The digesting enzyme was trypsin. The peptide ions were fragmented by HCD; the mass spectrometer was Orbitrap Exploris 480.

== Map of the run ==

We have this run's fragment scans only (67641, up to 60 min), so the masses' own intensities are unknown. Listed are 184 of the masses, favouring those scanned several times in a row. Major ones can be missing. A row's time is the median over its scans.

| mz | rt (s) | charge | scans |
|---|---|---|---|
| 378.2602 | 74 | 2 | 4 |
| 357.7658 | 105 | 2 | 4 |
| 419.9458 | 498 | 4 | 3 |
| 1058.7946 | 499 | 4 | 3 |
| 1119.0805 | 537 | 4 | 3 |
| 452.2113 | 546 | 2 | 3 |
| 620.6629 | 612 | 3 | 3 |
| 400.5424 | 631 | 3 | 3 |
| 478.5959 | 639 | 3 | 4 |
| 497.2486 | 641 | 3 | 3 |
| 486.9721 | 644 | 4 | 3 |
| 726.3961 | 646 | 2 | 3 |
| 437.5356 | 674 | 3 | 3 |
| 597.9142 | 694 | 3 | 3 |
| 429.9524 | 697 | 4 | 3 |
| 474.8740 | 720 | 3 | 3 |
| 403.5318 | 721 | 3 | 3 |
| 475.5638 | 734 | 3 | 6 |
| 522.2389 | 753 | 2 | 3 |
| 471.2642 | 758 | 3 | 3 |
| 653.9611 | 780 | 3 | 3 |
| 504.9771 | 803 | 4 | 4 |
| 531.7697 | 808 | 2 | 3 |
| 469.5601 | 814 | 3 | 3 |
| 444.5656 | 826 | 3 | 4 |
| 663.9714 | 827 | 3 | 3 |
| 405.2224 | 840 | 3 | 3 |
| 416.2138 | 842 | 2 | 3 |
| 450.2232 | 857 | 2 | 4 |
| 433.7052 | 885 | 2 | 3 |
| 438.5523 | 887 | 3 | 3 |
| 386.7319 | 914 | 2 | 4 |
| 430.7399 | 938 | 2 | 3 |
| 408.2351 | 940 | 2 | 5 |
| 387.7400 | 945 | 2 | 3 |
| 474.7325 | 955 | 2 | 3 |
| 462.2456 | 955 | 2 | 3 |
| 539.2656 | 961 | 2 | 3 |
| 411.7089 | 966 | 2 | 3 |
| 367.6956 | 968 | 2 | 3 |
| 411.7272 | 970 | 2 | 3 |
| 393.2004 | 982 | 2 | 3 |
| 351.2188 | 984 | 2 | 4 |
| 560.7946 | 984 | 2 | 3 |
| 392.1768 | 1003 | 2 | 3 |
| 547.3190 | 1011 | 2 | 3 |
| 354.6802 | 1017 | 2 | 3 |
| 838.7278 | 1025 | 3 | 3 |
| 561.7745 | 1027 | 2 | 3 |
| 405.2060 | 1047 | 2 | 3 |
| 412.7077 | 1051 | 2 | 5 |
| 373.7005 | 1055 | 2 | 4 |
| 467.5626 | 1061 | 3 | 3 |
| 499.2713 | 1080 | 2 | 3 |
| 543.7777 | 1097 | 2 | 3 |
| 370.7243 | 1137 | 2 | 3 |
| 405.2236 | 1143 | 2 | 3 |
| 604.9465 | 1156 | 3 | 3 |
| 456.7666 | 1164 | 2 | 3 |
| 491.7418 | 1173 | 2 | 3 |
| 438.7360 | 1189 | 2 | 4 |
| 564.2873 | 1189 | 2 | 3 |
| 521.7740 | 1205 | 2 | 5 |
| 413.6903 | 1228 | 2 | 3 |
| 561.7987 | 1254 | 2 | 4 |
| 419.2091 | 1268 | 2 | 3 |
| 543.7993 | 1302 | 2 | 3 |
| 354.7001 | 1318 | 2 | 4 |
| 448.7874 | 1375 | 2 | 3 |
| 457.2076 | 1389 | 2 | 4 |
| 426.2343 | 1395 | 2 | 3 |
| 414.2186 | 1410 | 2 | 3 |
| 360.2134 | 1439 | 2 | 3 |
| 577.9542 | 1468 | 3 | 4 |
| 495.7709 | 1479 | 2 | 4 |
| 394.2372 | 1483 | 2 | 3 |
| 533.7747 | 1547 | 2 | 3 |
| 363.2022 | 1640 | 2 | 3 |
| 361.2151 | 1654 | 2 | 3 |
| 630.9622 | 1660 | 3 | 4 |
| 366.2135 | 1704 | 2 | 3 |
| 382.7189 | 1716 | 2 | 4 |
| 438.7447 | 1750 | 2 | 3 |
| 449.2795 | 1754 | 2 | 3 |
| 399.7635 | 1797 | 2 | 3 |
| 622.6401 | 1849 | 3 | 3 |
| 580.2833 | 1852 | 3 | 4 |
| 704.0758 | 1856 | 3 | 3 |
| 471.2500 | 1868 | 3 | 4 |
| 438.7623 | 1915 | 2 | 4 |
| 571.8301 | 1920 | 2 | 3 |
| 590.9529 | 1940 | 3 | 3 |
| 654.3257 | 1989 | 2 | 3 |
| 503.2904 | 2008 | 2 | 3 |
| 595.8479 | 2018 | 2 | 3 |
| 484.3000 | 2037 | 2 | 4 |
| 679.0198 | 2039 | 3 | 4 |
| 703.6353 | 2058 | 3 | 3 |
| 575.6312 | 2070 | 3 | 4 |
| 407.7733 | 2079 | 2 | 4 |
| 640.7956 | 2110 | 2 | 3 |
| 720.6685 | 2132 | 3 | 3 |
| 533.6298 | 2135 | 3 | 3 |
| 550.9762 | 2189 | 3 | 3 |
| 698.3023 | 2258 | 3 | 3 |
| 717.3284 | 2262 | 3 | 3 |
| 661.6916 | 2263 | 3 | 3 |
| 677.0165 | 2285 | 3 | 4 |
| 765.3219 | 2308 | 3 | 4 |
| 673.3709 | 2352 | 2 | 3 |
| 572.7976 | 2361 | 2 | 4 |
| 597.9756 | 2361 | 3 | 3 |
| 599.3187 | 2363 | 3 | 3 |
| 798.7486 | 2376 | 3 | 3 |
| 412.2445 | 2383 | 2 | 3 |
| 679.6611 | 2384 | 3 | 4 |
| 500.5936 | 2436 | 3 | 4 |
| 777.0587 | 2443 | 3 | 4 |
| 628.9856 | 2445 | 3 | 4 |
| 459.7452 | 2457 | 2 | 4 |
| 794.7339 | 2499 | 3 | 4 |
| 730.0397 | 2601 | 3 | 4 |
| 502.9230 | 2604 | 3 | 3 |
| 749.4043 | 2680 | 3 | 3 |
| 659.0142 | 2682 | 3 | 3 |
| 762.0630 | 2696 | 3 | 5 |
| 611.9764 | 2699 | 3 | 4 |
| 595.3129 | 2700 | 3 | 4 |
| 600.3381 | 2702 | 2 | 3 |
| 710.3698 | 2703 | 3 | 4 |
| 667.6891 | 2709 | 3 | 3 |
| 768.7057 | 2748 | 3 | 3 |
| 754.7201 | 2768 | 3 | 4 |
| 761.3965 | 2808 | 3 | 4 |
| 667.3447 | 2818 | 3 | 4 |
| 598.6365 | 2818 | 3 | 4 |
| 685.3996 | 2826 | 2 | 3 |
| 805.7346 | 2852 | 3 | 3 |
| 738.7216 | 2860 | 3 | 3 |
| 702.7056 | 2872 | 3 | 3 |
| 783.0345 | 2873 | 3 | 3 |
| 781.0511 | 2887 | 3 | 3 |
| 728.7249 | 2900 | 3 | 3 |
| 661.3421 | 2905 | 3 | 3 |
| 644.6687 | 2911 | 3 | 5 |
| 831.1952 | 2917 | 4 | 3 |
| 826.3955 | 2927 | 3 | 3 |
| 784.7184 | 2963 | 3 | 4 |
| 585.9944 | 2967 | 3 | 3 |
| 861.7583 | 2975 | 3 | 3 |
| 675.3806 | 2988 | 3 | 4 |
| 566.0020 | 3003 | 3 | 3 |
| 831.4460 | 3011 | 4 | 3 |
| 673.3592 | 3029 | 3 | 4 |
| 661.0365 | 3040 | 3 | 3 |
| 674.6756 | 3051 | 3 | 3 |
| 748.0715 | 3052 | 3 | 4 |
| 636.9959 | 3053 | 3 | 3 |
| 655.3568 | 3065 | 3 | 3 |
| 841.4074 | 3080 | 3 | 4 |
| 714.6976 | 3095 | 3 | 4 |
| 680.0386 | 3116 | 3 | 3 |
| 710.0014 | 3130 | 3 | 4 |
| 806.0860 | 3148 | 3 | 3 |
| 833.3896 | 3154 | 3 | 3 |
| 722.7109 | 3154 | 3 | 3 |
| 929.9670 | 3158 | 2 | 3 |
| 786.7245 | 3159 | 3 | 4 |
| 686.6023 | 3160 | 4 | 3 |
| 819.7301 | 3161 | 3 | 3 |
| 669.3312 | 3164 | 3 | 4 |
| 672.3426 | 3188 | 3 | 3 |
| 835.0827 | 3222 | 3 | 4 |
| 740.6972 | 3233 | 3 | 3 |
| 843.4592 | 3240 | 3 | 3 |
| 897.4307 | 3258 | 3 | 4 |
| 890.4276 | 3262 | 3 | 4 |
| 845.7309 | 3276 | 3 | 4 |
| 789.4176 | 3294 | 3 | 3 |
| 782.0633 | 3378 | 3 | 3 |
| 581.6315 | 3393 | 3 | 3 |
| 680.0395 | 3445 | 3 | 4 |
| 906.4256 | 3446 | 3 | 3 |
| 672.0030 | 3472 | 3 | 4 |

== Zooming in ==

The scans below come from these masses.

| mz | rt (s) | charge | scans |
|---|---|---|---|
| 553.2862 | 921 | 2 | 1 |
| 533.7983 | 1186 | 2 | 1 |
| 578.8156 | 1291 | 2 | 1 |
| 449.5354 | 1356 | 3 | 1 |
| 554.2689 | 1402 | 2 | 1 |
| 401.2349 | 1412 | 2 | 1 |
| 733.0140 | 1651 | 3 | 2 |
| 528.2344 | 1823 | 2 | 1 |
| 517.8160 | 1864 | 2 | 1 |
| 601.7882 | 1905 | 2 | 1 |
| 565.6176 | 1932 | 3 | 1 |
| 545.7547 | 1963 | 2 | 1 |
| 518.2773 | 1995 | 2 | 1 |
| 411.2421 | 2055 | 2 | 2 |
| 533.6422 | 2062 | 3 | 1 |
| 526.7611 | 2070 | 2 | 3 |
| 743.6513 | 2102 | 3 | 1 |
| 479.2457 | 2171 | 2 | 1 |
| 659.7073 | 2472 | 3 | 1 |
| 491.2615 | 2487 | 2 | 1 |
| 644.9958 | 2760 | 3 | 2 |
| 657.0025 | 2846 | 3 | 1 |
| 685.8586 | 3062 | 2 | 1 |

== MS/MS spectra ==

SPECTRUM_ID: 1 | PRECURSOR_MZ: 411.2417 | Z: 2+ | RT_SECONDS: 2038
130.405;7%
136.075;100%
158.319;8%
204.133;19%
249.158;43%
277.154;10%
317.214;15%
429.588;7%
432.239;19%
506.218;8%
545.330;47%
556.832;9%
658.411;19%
Shortlist: {"YLIDLGK": "99%"}
Peak labels:
204.133,y2+
317.214,y3+
432.239,y4+
545.330,y5+
658.411,y6+
277.154,b2+
249.158,a2+
136.075,immonium Y

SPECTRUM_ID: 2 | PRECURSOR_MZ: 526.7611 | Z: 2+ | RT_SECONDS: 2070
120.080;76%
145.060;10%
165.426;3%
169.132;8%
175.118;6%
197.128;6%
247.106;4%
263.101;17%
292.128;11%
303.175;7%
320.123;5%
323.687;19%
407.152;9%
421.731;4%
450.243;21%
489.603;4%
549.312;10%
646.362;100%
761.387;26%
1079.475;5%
Shortlist: {"SGFDPVFGAR": "99%"}
Peak labels:
175.118,y1+
303.175,y3+
450.243,y4+
549.312,y5+
646.362,y6+
323.687,y6++
761.387,y7+
145.060,b2+
292.128,b3+
407.152,b4+
169.132,internal PV-CO
197.128,internal PV
263.101,internal FD
320.123,internal GFD
120.080,immonium F

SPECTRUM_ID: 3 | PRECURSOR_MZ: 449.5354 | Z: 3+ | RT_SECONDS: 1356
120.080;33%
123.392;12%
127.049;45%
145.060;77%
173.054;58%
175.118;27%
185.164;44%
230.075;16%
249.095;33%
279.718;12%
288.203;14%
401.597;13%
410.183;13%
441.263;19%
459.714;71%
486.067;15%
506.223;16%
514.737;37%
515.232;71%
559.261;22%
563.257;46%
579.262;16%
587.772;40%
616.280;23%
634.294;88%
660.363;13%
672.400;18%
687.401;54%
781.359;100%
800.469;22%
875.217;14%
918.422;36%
Shortlist: {"DGGAQHFADC[Carbamidomethyl]IR": "99%"}
Peak labels:
175.118,y1+
288.203,y2+
563.257,y4+
634.294,y5+
781.359,y6+
918.422,y7+
459.714,y7++
559.261,y9++
587.772,y10++
616.280,y11++
173.054,b2+
230.075,b3+
514.737,y8-H2O++
515.232,y8-NH3++
579.262,y10-NH3++
145.060,a2+
120.080,immonium F

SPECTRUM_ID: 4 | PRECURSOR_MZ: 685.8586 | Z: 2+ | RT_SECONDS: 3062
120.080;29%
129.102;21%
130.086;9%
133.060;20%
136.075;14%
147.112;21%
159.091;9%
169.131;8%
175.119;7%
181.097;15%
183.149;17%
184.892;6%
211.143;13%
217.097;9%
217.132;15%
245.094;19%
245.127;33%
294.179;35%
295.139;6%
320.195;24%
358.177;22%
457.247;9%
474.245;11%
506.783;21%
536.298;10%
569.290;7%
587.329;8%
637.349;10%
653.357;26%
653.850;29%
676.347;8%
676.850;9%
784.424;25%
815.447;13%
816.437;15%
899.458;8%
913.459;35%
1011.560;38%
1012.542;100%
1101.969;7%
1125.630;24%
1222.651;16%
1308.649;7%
Shortlist: {"M[Oxidation]PIVEFTELFK at M+1": "99%"}
Peak labels:
147.112,y1+
294.179,y2+
536.298,y4+
637.349,y5+
784.424,y6+
913.459,y7+
1012.542,y8+
1125.630,y9+
1222.651,y10+
245.094,b2+
358.177,b3+
457.247,b4+
129.102,y1-H2O+
130.086,y1-NH3+
181.097,b2-CH4SO+
217.097,a2+
653.357,precursor-CH4SO++
676.347,precursor-H2O++
676.850,precursor-NH3++
183.149,internal PI-CO
211.143,internal PI
120.080,immonium F

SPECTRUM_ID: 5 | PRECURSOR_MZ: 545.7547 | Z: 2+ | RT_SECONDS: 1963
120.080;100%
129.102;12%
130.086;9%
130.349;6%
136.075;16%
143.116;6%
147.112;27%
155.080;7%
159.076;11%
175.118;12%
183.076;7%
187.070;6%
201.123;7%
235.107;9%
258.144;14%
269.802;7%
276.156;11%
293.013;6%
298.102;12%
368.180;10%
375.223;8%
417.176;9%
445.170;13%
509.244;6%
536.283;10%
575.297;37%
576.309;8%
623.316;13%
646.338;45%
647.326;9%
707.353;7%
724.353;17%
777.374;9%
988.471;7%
Shortlist: {"[Gln->pyro-Glu]-QADFAAEVEK": "99%"}
Peak labels:
147.112,y1+
276.156,y2+
375.223,y3+
575.297,y5+
646.338,y6+
183.076,b2+
298.102,b3+
445.170,b4+
129.102,y1-H2O+
130.086,y1-NH3+
258.144,y2-H2O+
155.080,a2+
417.176,a4+
159.076,internal AD-CO
187.070,internal AD
120.080,immonium F

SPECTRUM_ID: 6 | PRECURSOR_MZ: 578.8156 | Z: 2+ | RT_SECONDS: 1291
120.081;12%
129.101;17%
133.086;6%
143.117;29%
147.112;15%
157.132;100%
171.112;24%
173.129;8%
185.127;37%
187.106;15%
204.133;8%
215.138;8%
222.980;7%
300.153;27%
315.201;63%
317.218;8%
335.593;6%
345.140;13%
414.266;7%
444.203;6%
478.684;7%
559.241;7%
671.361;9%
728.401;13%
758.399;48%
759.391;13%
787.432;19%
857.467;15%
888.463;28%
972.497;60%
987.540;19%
Shortlist: {"AIDVSEQVPAK": "99%"}
Peak labels:
147.112,y1+
315.201,y3+
414.266,y4+
671.361,y6+
758.399,y7+
857.467,y8+
972.497,y9+
185.127,b2+
300.153,b3+
129.101,y1-H2O+
157.132,a2+
187.106,internal VS
345.140,internal SEQ
444.203,internal VSEQ

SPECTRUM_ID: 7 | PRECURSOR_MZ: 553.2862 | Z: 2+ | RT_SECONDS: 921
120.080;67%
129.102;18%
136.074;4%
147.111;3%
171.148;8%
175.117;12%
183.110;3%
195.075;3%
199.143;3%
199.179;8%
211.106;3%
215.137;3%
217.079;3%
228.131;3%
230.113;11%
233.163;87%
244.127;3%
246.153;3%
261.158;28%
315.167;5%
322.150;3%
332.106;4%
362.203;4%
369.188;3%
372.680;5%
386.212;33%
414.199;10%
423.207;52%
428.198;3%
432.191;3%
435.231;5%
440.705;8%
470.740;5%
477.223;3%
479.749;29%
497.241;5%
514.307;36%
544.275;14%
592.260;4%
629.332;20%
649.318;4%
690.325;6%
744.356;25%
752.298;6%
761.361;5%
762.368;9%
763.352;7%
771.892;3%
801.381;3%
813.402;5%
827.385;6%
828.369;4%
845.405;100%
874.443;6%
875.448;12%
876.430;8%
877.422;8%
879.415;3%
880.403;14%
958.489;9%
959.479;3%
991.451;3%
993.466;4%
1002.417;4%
Shortlist: {"FLTDDKPNR": "99%"}
Peak labels:
175.117,y1+
386.212,y3+
514.307,y4+
629.332,y5+
315.167,y5++
744.356,y6+
372.680,y6++
845.405,y7+
423.207,y7++
958.489,y8+
479.749,y8++
261.158,b2+
362.203,b3+
592.260,b5+
369.188,y3-NH3+
827.385,y7-H2O+
828.369,y7-NH3+
414.199,y7-H2O++
470.740,y8-H2O++
233.163,a2+
544.275,precursor-H2O++
215.137,internal LT
217.079,internal TD
244.127,internal DK
332.106,internal TDD
120.080,immonium F

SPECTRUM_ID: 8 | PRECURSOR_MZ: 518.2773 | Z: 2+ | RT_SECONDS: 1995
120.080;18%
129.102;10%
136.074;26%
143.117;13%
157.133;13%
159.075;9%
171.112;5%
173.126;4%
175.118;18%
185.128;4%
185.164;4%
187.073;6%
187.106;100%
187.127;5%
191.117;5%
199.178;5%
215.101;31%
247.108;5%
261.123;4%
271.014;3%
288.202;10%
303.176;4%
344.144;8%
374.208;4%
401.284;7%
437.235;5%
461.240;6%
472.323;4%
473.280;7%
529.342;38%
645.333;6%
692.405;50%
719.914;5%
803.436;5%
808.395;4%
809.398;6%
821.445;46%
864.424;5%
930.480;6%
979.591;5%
Shortlist: {"DVEYGAILR": "99%"}
Peak labels:
175.118,y1+
288.202,y2+
401.284,y3+
472.323,y4+
529.342,y5+
692.405,y6+
821.445,y7+
215.101,b2+
344.144,b3+
803.436,y7-H2O+
187.106,a2+
157.133,internal AI-CO
185.128,internal AI
136.074,immonium Y

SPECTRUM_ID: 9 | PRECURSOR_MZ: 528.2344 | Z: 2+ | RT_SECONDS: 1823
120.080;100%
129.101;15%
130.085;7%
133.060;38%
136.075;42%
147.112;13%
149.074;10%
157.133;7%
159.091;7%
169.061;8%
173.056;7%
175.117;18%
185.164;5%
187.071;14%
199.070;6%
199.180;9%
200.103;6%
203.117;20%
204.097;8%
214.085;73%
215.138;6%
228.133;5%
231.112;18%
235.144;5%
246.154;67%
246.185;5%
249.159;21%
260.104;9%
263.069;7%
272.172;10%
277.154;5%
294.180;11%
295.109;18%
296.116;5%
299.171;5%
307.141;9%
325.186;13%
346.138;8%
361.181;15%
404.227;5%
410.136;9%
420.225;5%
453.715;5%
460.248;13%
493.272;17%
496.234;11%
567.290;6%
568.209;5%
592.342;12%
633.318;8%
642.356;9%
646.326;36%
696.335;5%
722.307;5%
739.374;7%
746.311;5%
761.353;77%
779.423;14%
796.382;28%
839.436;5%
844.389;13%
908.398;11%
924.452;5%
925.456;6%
Shortlist: {"FM[Oxidation]DWVDAR": "99%"}
Peak labels:
175.117,y1+
246.154,y2+
361.181,y3+
460.248,y4+
646.326,y5+
761.353,y6+
295.109,b2+
410.136,b3+
844.389,y7-CH4SO+
231.112,b2-CH4SO+
346.138,b3-CH4SO+
746.311,b6-CH4SO+
496.234,precursor-CH4SO++
120.080,immonium F
159.091,immonium W

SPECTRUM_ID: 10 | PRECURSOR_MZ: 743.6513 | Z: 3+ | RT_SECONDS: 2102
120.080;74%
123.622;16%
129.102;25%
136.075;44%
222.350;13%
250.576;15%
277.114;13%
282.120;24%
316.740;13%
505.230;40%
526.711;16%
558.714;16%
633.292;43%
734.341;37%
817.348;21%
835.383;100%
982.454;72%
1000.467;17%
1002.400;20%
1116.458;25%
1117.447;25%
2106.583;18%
Shortlist: {"SGHWANYADNMFTTQSENR": "90%"}
Peak labels:
505.230,y4+
633.292,y5+
734.341,y6+
835.383,y7+
982.454,y8+
282.120,b3+
1002.400,b9+
1116.458,b10+
120.080,immonium F
136.075,immonium Y

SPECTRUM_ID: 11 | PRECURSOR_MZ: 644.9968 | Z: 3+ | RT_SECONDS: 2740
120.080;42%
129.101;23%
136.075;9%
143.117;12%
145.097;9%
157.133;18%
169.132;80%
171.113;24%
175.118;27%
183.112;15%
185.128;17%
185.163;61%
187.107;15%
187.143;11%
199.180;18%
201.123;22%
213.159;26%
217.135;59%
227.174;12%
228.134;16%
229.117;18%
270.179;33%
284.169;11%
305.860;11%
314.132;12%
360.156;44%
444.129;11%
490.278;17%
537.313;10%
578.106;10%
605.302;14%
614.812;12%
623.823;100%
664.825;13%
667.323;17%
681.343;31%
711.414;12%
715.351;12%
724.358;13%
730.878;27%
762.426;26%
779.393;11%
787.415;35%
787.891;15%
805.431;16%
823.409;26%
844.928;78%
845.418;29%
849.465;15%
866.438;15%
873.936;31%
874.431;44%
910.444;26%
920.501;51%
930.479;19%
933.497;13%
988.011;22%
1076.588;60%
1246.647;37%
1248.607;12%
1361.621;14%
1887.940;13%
Shortlist: {"LMDIVDPTDKTVDALMR": "99%"}
Peak labels:
175.118,y1+
490.278,y4+
605.302,y5+
805.431,y7+
1246.647,y11+
623.823,y11++
681.343,y12++
730.878,y13++
787.415,y14++
844.928,y15++
910.444,y16++
360.156,b3+
614.812,y11-H2O++
217.135,a2+
314.132,internal DPT

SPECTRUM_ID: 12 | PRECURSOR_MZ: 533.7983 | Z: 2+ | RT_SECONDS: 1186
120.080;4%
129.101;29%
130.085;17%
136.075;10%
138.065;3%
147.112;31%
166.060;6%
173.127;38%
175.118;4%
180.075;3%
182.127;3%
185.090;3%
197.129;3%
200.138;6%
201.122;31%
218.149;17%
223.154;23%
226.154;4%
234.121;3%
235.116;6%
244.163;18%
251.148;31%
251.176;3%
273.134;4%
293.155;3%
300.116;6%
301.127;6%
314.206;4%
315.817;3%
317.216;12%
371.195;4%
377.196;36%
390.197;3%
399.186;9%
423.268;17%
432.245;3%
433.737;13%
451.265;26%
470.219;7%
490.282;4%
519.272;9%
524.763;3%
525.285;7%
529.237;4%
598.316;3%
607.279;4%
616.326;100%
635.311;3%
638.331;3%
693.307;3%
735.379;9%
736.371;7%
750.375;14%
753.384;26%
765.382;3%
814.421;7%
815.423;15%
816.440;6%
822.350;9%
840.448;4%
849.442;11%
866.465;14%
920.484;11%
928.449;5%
Shortlist: {"SLLHPSDVAK": "99%"}
Peak labels:
147.112,y1+
218.149,y2+
317.216,y3+
432.245,y4+
519.272,y5+
616.326,y6+
753.384,y7+
377.196,y7++
866.465,y8+
433.737,y8++
490.282,y9++
201.122,b2+
314.206,b3+
451.265,b4+
750.375,b7+
849.442,b8+
920.484,b9+
129.101,y1-H2O+
130.085,y1-NH3+
200.138,y2-H2O+
598.316,y6-H2O+
735.379,y7-H2O+
173.127,a2+
423.268,a4+
525.285,precursor-NH3++
185.090,internal PS
223.154,internal LH-CO
235.116,internal HP
251.148,internal LH
300.116,internal PSD
399.186,internal PSDV
470.219,internal PSDVA

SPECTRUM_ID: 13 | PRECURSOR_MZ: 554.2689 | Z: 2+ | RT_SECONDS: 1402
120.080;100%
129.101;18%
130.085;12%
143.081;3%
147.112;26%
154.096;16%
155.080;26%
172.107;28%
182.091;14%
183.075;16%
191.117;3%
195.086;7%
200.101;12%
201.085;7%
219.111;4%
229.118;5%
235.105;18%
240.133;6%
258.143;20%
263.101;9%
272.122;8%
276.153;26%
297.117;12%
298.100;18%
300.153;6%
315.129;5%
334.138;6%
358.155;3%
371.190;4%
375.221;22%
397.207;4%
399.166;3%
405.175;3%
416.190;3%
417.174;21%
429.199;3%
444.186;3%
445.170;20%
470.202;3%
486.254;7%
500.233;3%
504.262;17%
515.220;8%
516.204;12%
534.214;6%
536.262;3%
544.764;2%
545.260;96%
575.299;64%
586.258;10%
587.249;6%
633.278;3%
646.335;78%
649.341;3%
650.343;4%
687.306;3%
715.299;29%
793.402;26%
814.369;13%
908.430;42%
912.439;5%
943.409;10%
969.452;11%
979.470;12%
Compared with scan 5, this peptide measures about 17.03 Da heavier. The peaks in common include that scan's y1+, y2+, y3+, y5+ and y6+. Shifted by that mass: scan 5's b2+ to 200.101, b3+ to 315.129.
Shortlist: {"QADFAAEVEK": "99%"}
Peak labels:
147.112,y1+
276.153,y2+
375.221,y3+
504.262,y4+
575.299,y5+
646.335,y6+
793.402,y7+
397.207,y7++
908.430,y8+
979.470,y9+
200.101,b2+
315.129,b3+
129.101,y1-H2O+
130.085,y1-NH3+
258.143,y2-H2O+
486.254,y4-H2O+
182.091,b2-H2O+
183.075,b2-NH3+
297.117,b3-H2O+
298.100,b3-NH3+
444.186,b4-H2O+
445.170,b4-NH3+
515.220,b5-H2O+
516.204,b5-NH3+
586.258,b6-H2O+
715.299,b7-H2O+
814.369,b8-H2O+
943.409,b9-H2O+
172.107,a2+
545.260,precursor-H2O++
143.081,internal AA
191.117,internal FA-CO
201.085,internal AE
219.111,internal FA
229.118,internal EV
235.105,internal DF-CO
263.101,internal DF
272.122,internal AAE
300.153,internal AEV
334.138,internal ADF
371.190,internal AAEV
405.175,internal ADFA
120.080,immonium F

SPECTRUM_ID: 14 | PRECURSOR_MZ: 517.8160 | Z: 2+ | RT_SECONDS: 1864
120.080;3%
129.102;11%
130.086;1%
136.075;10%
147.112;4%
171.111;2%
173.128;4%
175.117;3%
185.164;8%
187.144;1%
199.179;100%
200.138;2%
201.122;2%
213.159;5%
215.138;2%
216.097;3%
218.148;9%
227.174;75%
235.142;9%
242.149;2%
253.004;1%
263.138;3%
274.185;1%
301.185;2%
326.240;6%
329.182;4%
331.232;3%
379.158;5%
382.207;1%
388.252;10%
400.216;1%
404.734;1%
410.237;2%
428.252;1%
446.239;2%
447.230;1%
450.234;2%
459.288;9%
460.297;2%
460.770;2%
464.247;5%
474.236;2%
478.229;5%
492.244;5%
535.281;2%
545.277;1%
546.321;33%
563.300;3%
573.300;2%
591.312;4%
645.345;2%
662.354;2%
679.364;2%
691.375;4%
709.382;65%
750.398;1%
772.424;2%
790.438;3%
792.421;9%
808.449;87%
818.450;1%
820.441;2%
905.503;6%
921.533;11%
Shortlist: {"LLVYSAGIAK": "99%"}
Peak labels:
147.112,y1+
218.148,y2+
331.232,y3+
388.252,y4+
459.288,y5+
546.321,y6+
709.382,y7+
808.449,y8+
921.533,y9+
227.174,b2+
326.240,b3+
129.102,y1-H2O+
130.086,y1-NH3+
200.138,y2-H2O+
201.122,y2-NH3+
691.375,y7-H2O+
790.438,y8-H2O+
199.179,a2+
171.111,internal GI
185.164,internal LV-CO
213.159,internal LV
216.097,internal SAG
235.142,internal VY-CO
242.149,internal AGI
263.138,internal VY
329.182,internal SAGI
379.158,internal YSAG
136.075,immonium Y

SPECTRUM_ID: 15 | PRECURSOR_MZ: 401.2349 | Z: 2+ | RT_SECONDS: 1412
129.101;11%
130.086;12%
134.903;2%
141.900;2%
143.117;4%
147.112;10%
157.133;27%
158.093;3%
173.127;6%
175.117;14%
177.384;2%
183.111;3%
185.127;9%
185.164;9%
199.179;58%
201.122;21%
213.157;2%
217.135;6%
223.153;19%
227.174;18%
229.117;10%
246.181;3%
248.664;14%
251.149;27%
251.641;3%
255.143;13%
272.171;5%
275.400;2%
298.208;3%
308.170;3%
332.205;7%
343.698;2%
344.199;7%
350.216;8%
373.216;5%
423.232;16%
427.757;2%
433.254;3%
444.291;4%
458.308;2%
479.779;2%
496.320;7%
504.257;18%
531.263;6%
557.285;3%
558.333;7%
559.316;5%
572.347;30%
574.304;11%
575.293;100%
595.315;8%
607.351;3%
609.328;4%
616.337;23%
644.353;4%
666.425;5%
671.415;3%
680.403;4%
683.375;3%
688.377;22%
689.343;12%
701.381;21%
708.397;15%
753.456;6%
Shortlist: {"LLAMTPR": "99%"}
Peak labels:
175.117,y1+
272.171,y2+
373.216,y3+
504.257,y4+
575.293,y5+
688.377,y6+
227.174,b2+
298.208,b3+
158.093,y1-NH3+
255.143,y2-NH3+
557.285,y5-H2O+
199.179,a2+

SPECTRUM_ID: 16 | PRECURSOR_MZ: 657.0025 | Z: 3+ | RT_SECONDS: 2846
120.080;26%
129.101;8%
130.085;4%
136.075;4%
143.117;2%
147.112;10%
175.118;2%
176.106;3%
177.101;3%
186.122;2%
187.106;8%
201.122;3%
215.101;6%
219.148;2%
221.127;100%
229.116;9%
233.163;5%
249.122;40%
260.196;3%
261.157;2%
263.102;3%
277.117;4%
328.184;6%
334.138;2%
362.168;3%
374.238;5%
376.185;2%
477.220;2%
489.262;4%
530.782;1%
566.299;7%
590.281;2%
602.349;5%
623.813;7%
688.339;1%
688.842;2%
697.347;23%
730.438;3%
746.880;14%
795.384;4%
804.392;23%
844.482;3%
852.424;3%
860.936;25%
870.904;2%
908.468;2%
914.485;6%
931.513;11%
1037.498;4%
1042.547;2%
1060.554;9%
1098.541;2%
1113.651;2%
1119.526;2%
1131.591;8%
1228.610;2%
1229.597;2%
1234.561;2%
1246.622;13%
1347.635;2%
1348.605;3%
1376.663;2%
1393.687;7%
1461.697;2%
Shortlist: {"TFIDVFDAQ[Deamidated]SNKLDNIK": "99%"}
Peak labels:
147.112,y1+
260.196,y2+
374.238,y3+
489.262,y4+
602.349,y5+
730.438,y6+
844.482,y7+
931.513,y8+
1060.554,y9+
530.782,y9++
1131.591,y10+
566.299,y10++
1246.622,y11+
623.813,y11++
1393.687,y12+
697.347,y12++
746.880,y13++
804.392,y14++
860.936,y15++
249.122,b2+
129.101,y1-H2O+
130.085,y1-NH3+
914.485,y8-NH3+
1042.547,y9-H2O+
1228.610,y11-H2O+
1229.597,y11-NH3+
1376.663,y12-NH3+
688.339,y12-H2O++
795.384,y14-H2O++
852.424,y15-NH3++
221.127,a2+
187.106,internal DV-CO
201.122,internal ID-CO
215.101,internal DV
229.116,internal ID
233.163,internal FI-CO
261.157,internal FI
263.102,internal FD
328.184,internal IDV
334.138,internal FDA
362.168,internal DVF
376.185,internal FID
120.080,immonium F
688.842,y12-H2O++ M+1

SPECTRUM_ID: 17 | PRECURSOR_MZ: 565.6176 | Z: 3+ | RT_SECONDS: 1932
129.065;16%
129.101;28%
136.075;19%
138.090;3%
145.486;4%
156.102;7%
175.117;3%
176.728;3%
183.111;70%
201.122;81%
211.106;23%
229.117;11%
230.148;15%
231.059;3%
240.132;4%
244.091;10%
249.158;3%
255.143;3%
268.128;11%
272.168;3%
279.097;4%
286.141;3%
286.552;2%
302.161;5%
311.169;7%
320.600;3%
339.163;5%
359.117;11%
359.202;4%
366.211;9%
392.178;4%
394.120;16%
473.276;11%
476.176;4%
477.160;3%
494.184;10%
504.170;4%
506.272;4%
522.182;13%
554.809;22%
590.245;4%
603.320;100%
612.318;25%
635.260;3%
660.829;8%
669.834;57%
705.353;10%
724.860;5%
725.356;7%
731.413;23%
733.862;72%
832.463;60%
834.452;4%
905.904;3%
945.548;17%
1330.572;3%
Shortlist: {"EVGADDYITKPFSPR": "99%"}
Peak labels:
175.117,y1+
272.168,y2+
359.202,y3+
506.272,y4+
603.320,y5+
302.161,y5++
731.413,y6+
366.211,y6++
832.463,y7+
945.548,y8+
473.276,y8++
554.809,y9++
612.318,y10++
669.834,y11++
705.353,y12++
733.862,y13++
229.117,b2+
286.141,b3+
255.143,y2-NH3+
660.829,y11-H2O++
724.860,y13-H2O++
725.356,y13-NH3++
211.106,b2-H2O+
268.128,b3-H2O+
339.163,b4-H2O+
201.122,a2+
129.065,internal GA
230.148,internal TK
231.059,internal DD
244.091,internal GAD
279.097,internal DY
359.117,internal GADD
392.178,internal DYI
394.120,internal DDY
136.075,immonium Y

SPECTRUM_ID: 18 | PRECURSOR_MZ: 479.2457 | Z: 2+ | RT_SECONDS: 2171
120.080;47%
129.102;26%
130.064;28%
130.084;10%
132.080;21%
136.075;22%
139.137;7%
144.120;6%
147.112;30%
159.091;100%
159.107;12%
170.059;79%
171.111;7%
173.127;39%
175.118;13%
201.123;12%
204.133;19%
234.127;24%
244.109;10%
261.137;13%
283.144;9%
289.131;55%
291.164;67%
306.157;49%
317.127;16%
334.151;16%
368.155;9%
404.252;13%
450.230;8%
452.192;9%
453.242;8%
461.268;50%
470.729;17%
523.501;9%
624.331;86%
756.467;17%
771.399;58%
Shortlist: {"WFYGISGK": "99%"}
Peak labels:
147.112,y1+
204.133,y2+
291.164,y3+
404.252,y4+
461.268,y5+
624.331,y6+
771.399,y7+
334.151,b2+
129.102,y1-H2O+
130.084,y1-NH3+
306.157,a2+
470.729,precursor-NH3++
171.111,internal GI
173.127,internal IS-CO
201.123,internal IS
120.080,immonium F
136.075,immonium Y
159.091,immonium W

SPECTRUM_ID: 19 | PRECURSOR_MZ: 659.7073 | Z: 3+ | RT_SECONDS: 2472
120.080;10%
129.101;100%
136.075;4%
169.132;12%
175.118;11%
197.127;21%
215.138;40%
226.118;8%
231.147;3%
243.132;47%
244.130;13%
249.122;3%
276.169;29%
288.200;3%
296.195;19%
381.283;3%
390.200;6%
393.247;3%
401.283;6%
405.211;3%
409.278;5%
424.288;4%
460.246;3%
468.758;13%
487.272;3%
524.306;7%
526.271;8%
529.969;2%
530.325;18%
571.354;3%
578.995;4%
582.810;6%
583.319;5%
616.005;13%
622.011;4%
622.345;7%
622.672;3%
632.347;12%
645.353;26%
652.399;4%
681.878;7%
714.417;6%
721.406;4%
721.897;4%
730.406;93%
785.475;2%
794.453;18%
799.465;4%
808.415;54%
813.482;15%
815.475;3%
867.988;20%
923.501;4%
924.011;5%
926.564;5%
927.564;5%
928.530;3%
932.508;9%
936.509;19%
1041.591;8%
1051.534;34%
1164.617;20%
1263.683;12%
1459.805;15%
Shortlist: {"IEFKPVVIDKYDE[Methyl]IVR": "45%", "IEFKPVVIDKYDEIVR[Methyl]": "25%"}
The peaks do not settle the modification site.
Peak labels, assuming the first:
175.118,y1+
530.325,y4+
645.353,y5+
808.415,y6+
936.509,y7+
468.758,y7++
1051.534,y8+
526.271,y8++
1164.617,y9+
582.810,y9++
1263.683,y10+
632.347,y10++
681.878,y11++
1459.805,y12+
730.406,y12++
794.453,y13++
529.969,y13+++
867.988,y14++
578.995,y14+++
932.508,y15++
622.011,y15+++
243.132,b2+
390.200,b3+
714.417,b6+
813.482,b7+
926.564,b8+
1041.591,b9+
460.246,y7-NH3++
721.406,y12-H2O++
721.897,y12-NH3++
923.501,y15-H2O++
215.138,a2+
169.132,internal PV-CO
197.127,internal PV
244.130,internal DK
276.169,internal FK
296.195,internal PVV
405.211,internal EFK
409.278,internal PVVI
424.288,internal KPVV
524.306,internal PVVID
652.399,internal PVVIDK
120.080,immonium F
136.075,immonium Y
622.345,y15+++ M+1
924.011,y15-H2O++ M+1
927.564,b8+ M+1

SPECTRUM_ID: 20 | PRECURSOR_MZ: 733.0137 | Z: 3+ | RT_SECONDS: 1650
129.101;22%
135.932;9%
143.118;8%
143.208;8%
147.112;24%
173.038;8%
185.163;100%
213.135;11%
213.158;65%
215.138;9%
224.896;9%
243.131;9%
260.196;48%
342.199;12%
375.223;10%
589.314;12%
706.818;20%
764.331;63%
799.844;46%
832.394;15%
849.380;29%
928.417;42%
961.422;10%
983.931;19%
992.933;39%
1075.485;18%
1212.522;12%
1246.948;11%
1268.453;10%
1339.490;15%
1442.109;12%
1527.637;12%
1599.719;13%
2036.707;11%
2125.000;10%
Shortlist: {"VLESAVAN[Deamidated]AEHNEGADVDDLK": "98%"}
Peak labels:
147.112,y1+
260.196,y2+
375.223,y3+
589.314,y5+
832.394,y8+
1075.485,y10+
1212.522,y11+
706.818,y13++
1527.637,y14+
764.331,y14++
799.844,y15++
849.380,y16++
928.417,y18++
992.933,y19++
213.158,b2+
342.199,b3+
129.101,y1-H2O+
983.931,y19-H2O++
185.163,a2+
215.138,internal LE-CO
243.131,internal LE

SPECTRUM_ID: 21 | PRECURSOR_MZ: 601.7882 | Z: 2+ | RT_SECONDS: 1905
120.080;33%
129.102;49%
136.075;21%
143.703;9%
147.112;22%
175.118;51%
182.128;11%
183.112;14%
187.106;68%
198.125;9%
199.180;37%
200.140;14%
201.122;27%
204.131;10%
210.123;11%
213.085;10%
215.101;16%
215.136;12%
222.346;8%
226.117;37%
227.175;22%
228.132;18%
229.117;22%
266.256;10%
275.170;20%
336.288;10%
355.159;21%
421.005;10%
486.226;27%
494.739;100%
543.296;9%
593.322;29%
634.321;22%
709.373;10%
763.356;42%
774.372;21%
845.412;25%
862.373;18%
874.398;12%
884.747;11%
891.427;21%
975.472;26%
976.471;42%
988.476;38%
Shortlist: {"DVPQELMDAGK": "95%"}
Peak labels:
147.112,y1+
204.131,y2+
275.170,y3+
634.321,y6+
763.356,y7+
891.427,y8+
988.476,y9+
494.739,y9++
215.101,b2+
129.102,y1-H2O+
874.398,y8-NH3+
486.226,y9-NH3++
187.106,a2+
355.159,internal PQE

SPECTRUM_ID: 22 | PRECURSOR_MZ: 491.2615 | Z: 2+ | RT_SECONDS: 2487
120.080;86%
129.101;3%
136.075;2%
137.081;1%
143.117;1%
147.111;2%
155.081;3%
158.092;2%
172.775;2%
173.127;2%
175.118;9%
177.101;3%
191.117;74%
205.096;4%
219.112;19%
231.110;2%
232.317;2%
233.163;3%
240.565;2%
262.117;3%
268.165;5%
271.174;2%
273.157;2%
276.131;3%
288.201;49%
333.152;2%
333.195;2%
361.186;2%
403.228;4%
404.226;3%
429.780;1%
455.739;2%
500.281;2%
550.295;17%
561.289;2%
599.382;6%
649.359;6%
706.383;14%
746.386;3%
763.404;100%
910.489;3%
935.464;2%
Shortlist: {"AFGGVFDIR": "99%"}
Peak labels:
175.118,y1+
288.201,y2+
403.228,y3+
550.295,y4+
649.359,y5+
706.383,y6+
763.404,y7+
455.739,y8++
219.112,b2+
276.131,b3+
333.152,b4+
158.092,y1-NH3+
271.174,y2-NH3+
191.117,a2+
177.101,internal FG-CO
205.096,internal FG
262.117,internal FGG
361.186,internal FGGV
120.080,immonium F

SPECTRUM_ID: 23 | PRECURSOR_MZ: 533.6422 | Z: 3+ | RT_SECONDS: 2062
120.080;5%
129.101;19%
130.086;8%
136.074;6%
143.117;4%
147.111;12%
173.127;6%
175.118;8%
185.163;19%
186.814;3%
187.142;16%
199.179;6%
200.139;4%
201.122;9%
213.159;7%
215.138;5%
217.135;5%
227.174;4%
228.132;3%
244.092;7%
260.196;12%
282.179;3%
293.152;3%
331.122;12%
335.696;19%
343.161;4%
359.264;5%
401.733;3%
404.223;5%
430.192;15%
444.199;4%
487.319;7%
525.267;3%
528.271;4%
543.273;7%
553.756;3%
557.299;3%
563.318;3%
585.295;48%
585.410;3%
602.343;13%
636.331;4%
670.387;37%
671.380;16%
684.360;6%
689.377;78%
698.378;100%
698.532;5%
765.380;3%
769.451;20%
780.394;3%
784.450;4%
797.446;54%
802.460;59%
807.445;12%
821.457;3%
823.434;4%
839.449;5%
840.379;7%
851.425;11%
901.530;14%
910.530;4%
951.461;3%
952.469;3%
Shortlist: {"IREEGIVLSDQVLK": "99%"}
Peak labels:
147.111,y1+
260.196,y2+
359.264,y3+
487.319,y4+
602.343,y5+
689.377,y6+
802.460,y7+
401.733,y7++
901.530,y8+
528.271,b4+
585.295,b5+
293.152,b5++
698.378,b6+
797.446,b7+
910.530,b8+
129.101,y1-H2O+
130.086,y1-NH3+
784.450,y7-H2O+
557.299,a5+
670.387,a6+
769.451,a7+
173.127,internal LS-CO
185.163,internal IV-CO
200.139,internal QV-CO
201.122,internal LS
213.159,internal IV
228.132,internal QV
244.092,internal DQ
331.122,internal SDQ
343.161,internal DQV
430.192,internal SDQV

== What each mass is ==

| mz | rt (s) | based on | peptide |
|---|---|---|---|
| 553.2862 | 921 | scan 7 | FLTDDKPNR |
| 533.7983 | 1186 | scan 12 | SLLHPSDVAK |
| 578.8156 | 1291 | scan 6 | AIDVSEQVPAK |
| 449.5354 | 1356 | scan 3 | DGGAQHFADC[Carbamidomethyl]IR |
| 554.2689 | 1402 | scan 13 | QADFAAEVEK |
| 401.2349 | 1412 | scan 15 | LLAMTPR |
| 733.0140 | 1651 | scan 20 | VLESAVAN[Deamidated]AEHNEGADVDDLK |
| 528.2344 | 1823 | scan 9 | FM[Oxidation]DWVDAR |
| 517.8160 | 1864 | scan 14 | LLVYSAGIAK |
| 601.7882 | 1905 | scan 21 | DVPQELMDAGK |
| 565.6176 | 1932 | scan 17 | EVGADDYITKPFSPR |
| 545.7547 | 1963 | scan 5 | [Gln->pyro-Glu]-QADFAAEVEK |
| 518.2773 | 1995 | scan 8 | DVEYGAILR |
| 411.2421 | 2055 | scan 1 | YLIDLGK |
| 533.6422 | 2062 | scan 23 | IREEGIVLSDQVLK |
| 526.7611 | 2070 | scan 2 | SGFDPVFGAR |
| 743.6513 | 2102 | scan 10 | SGHWANYADNMFTTQSENR |
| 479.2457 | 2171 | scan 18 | WFYGISGK |
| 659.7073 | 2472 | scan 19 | IEFKPVVIDKYDE[Methyl]IVR (only a guess) |
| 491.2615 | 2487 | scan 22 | AFGGVFDIR |
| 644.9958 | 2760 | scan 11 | LMDIVDPTDKTVDALMR |
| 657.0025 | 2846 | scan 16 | TFIDVFDAQ[Deamidated]SNKLDNIK |
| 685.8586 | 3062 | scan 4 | M[Oxidation]PIVEFTELFK at M+1 |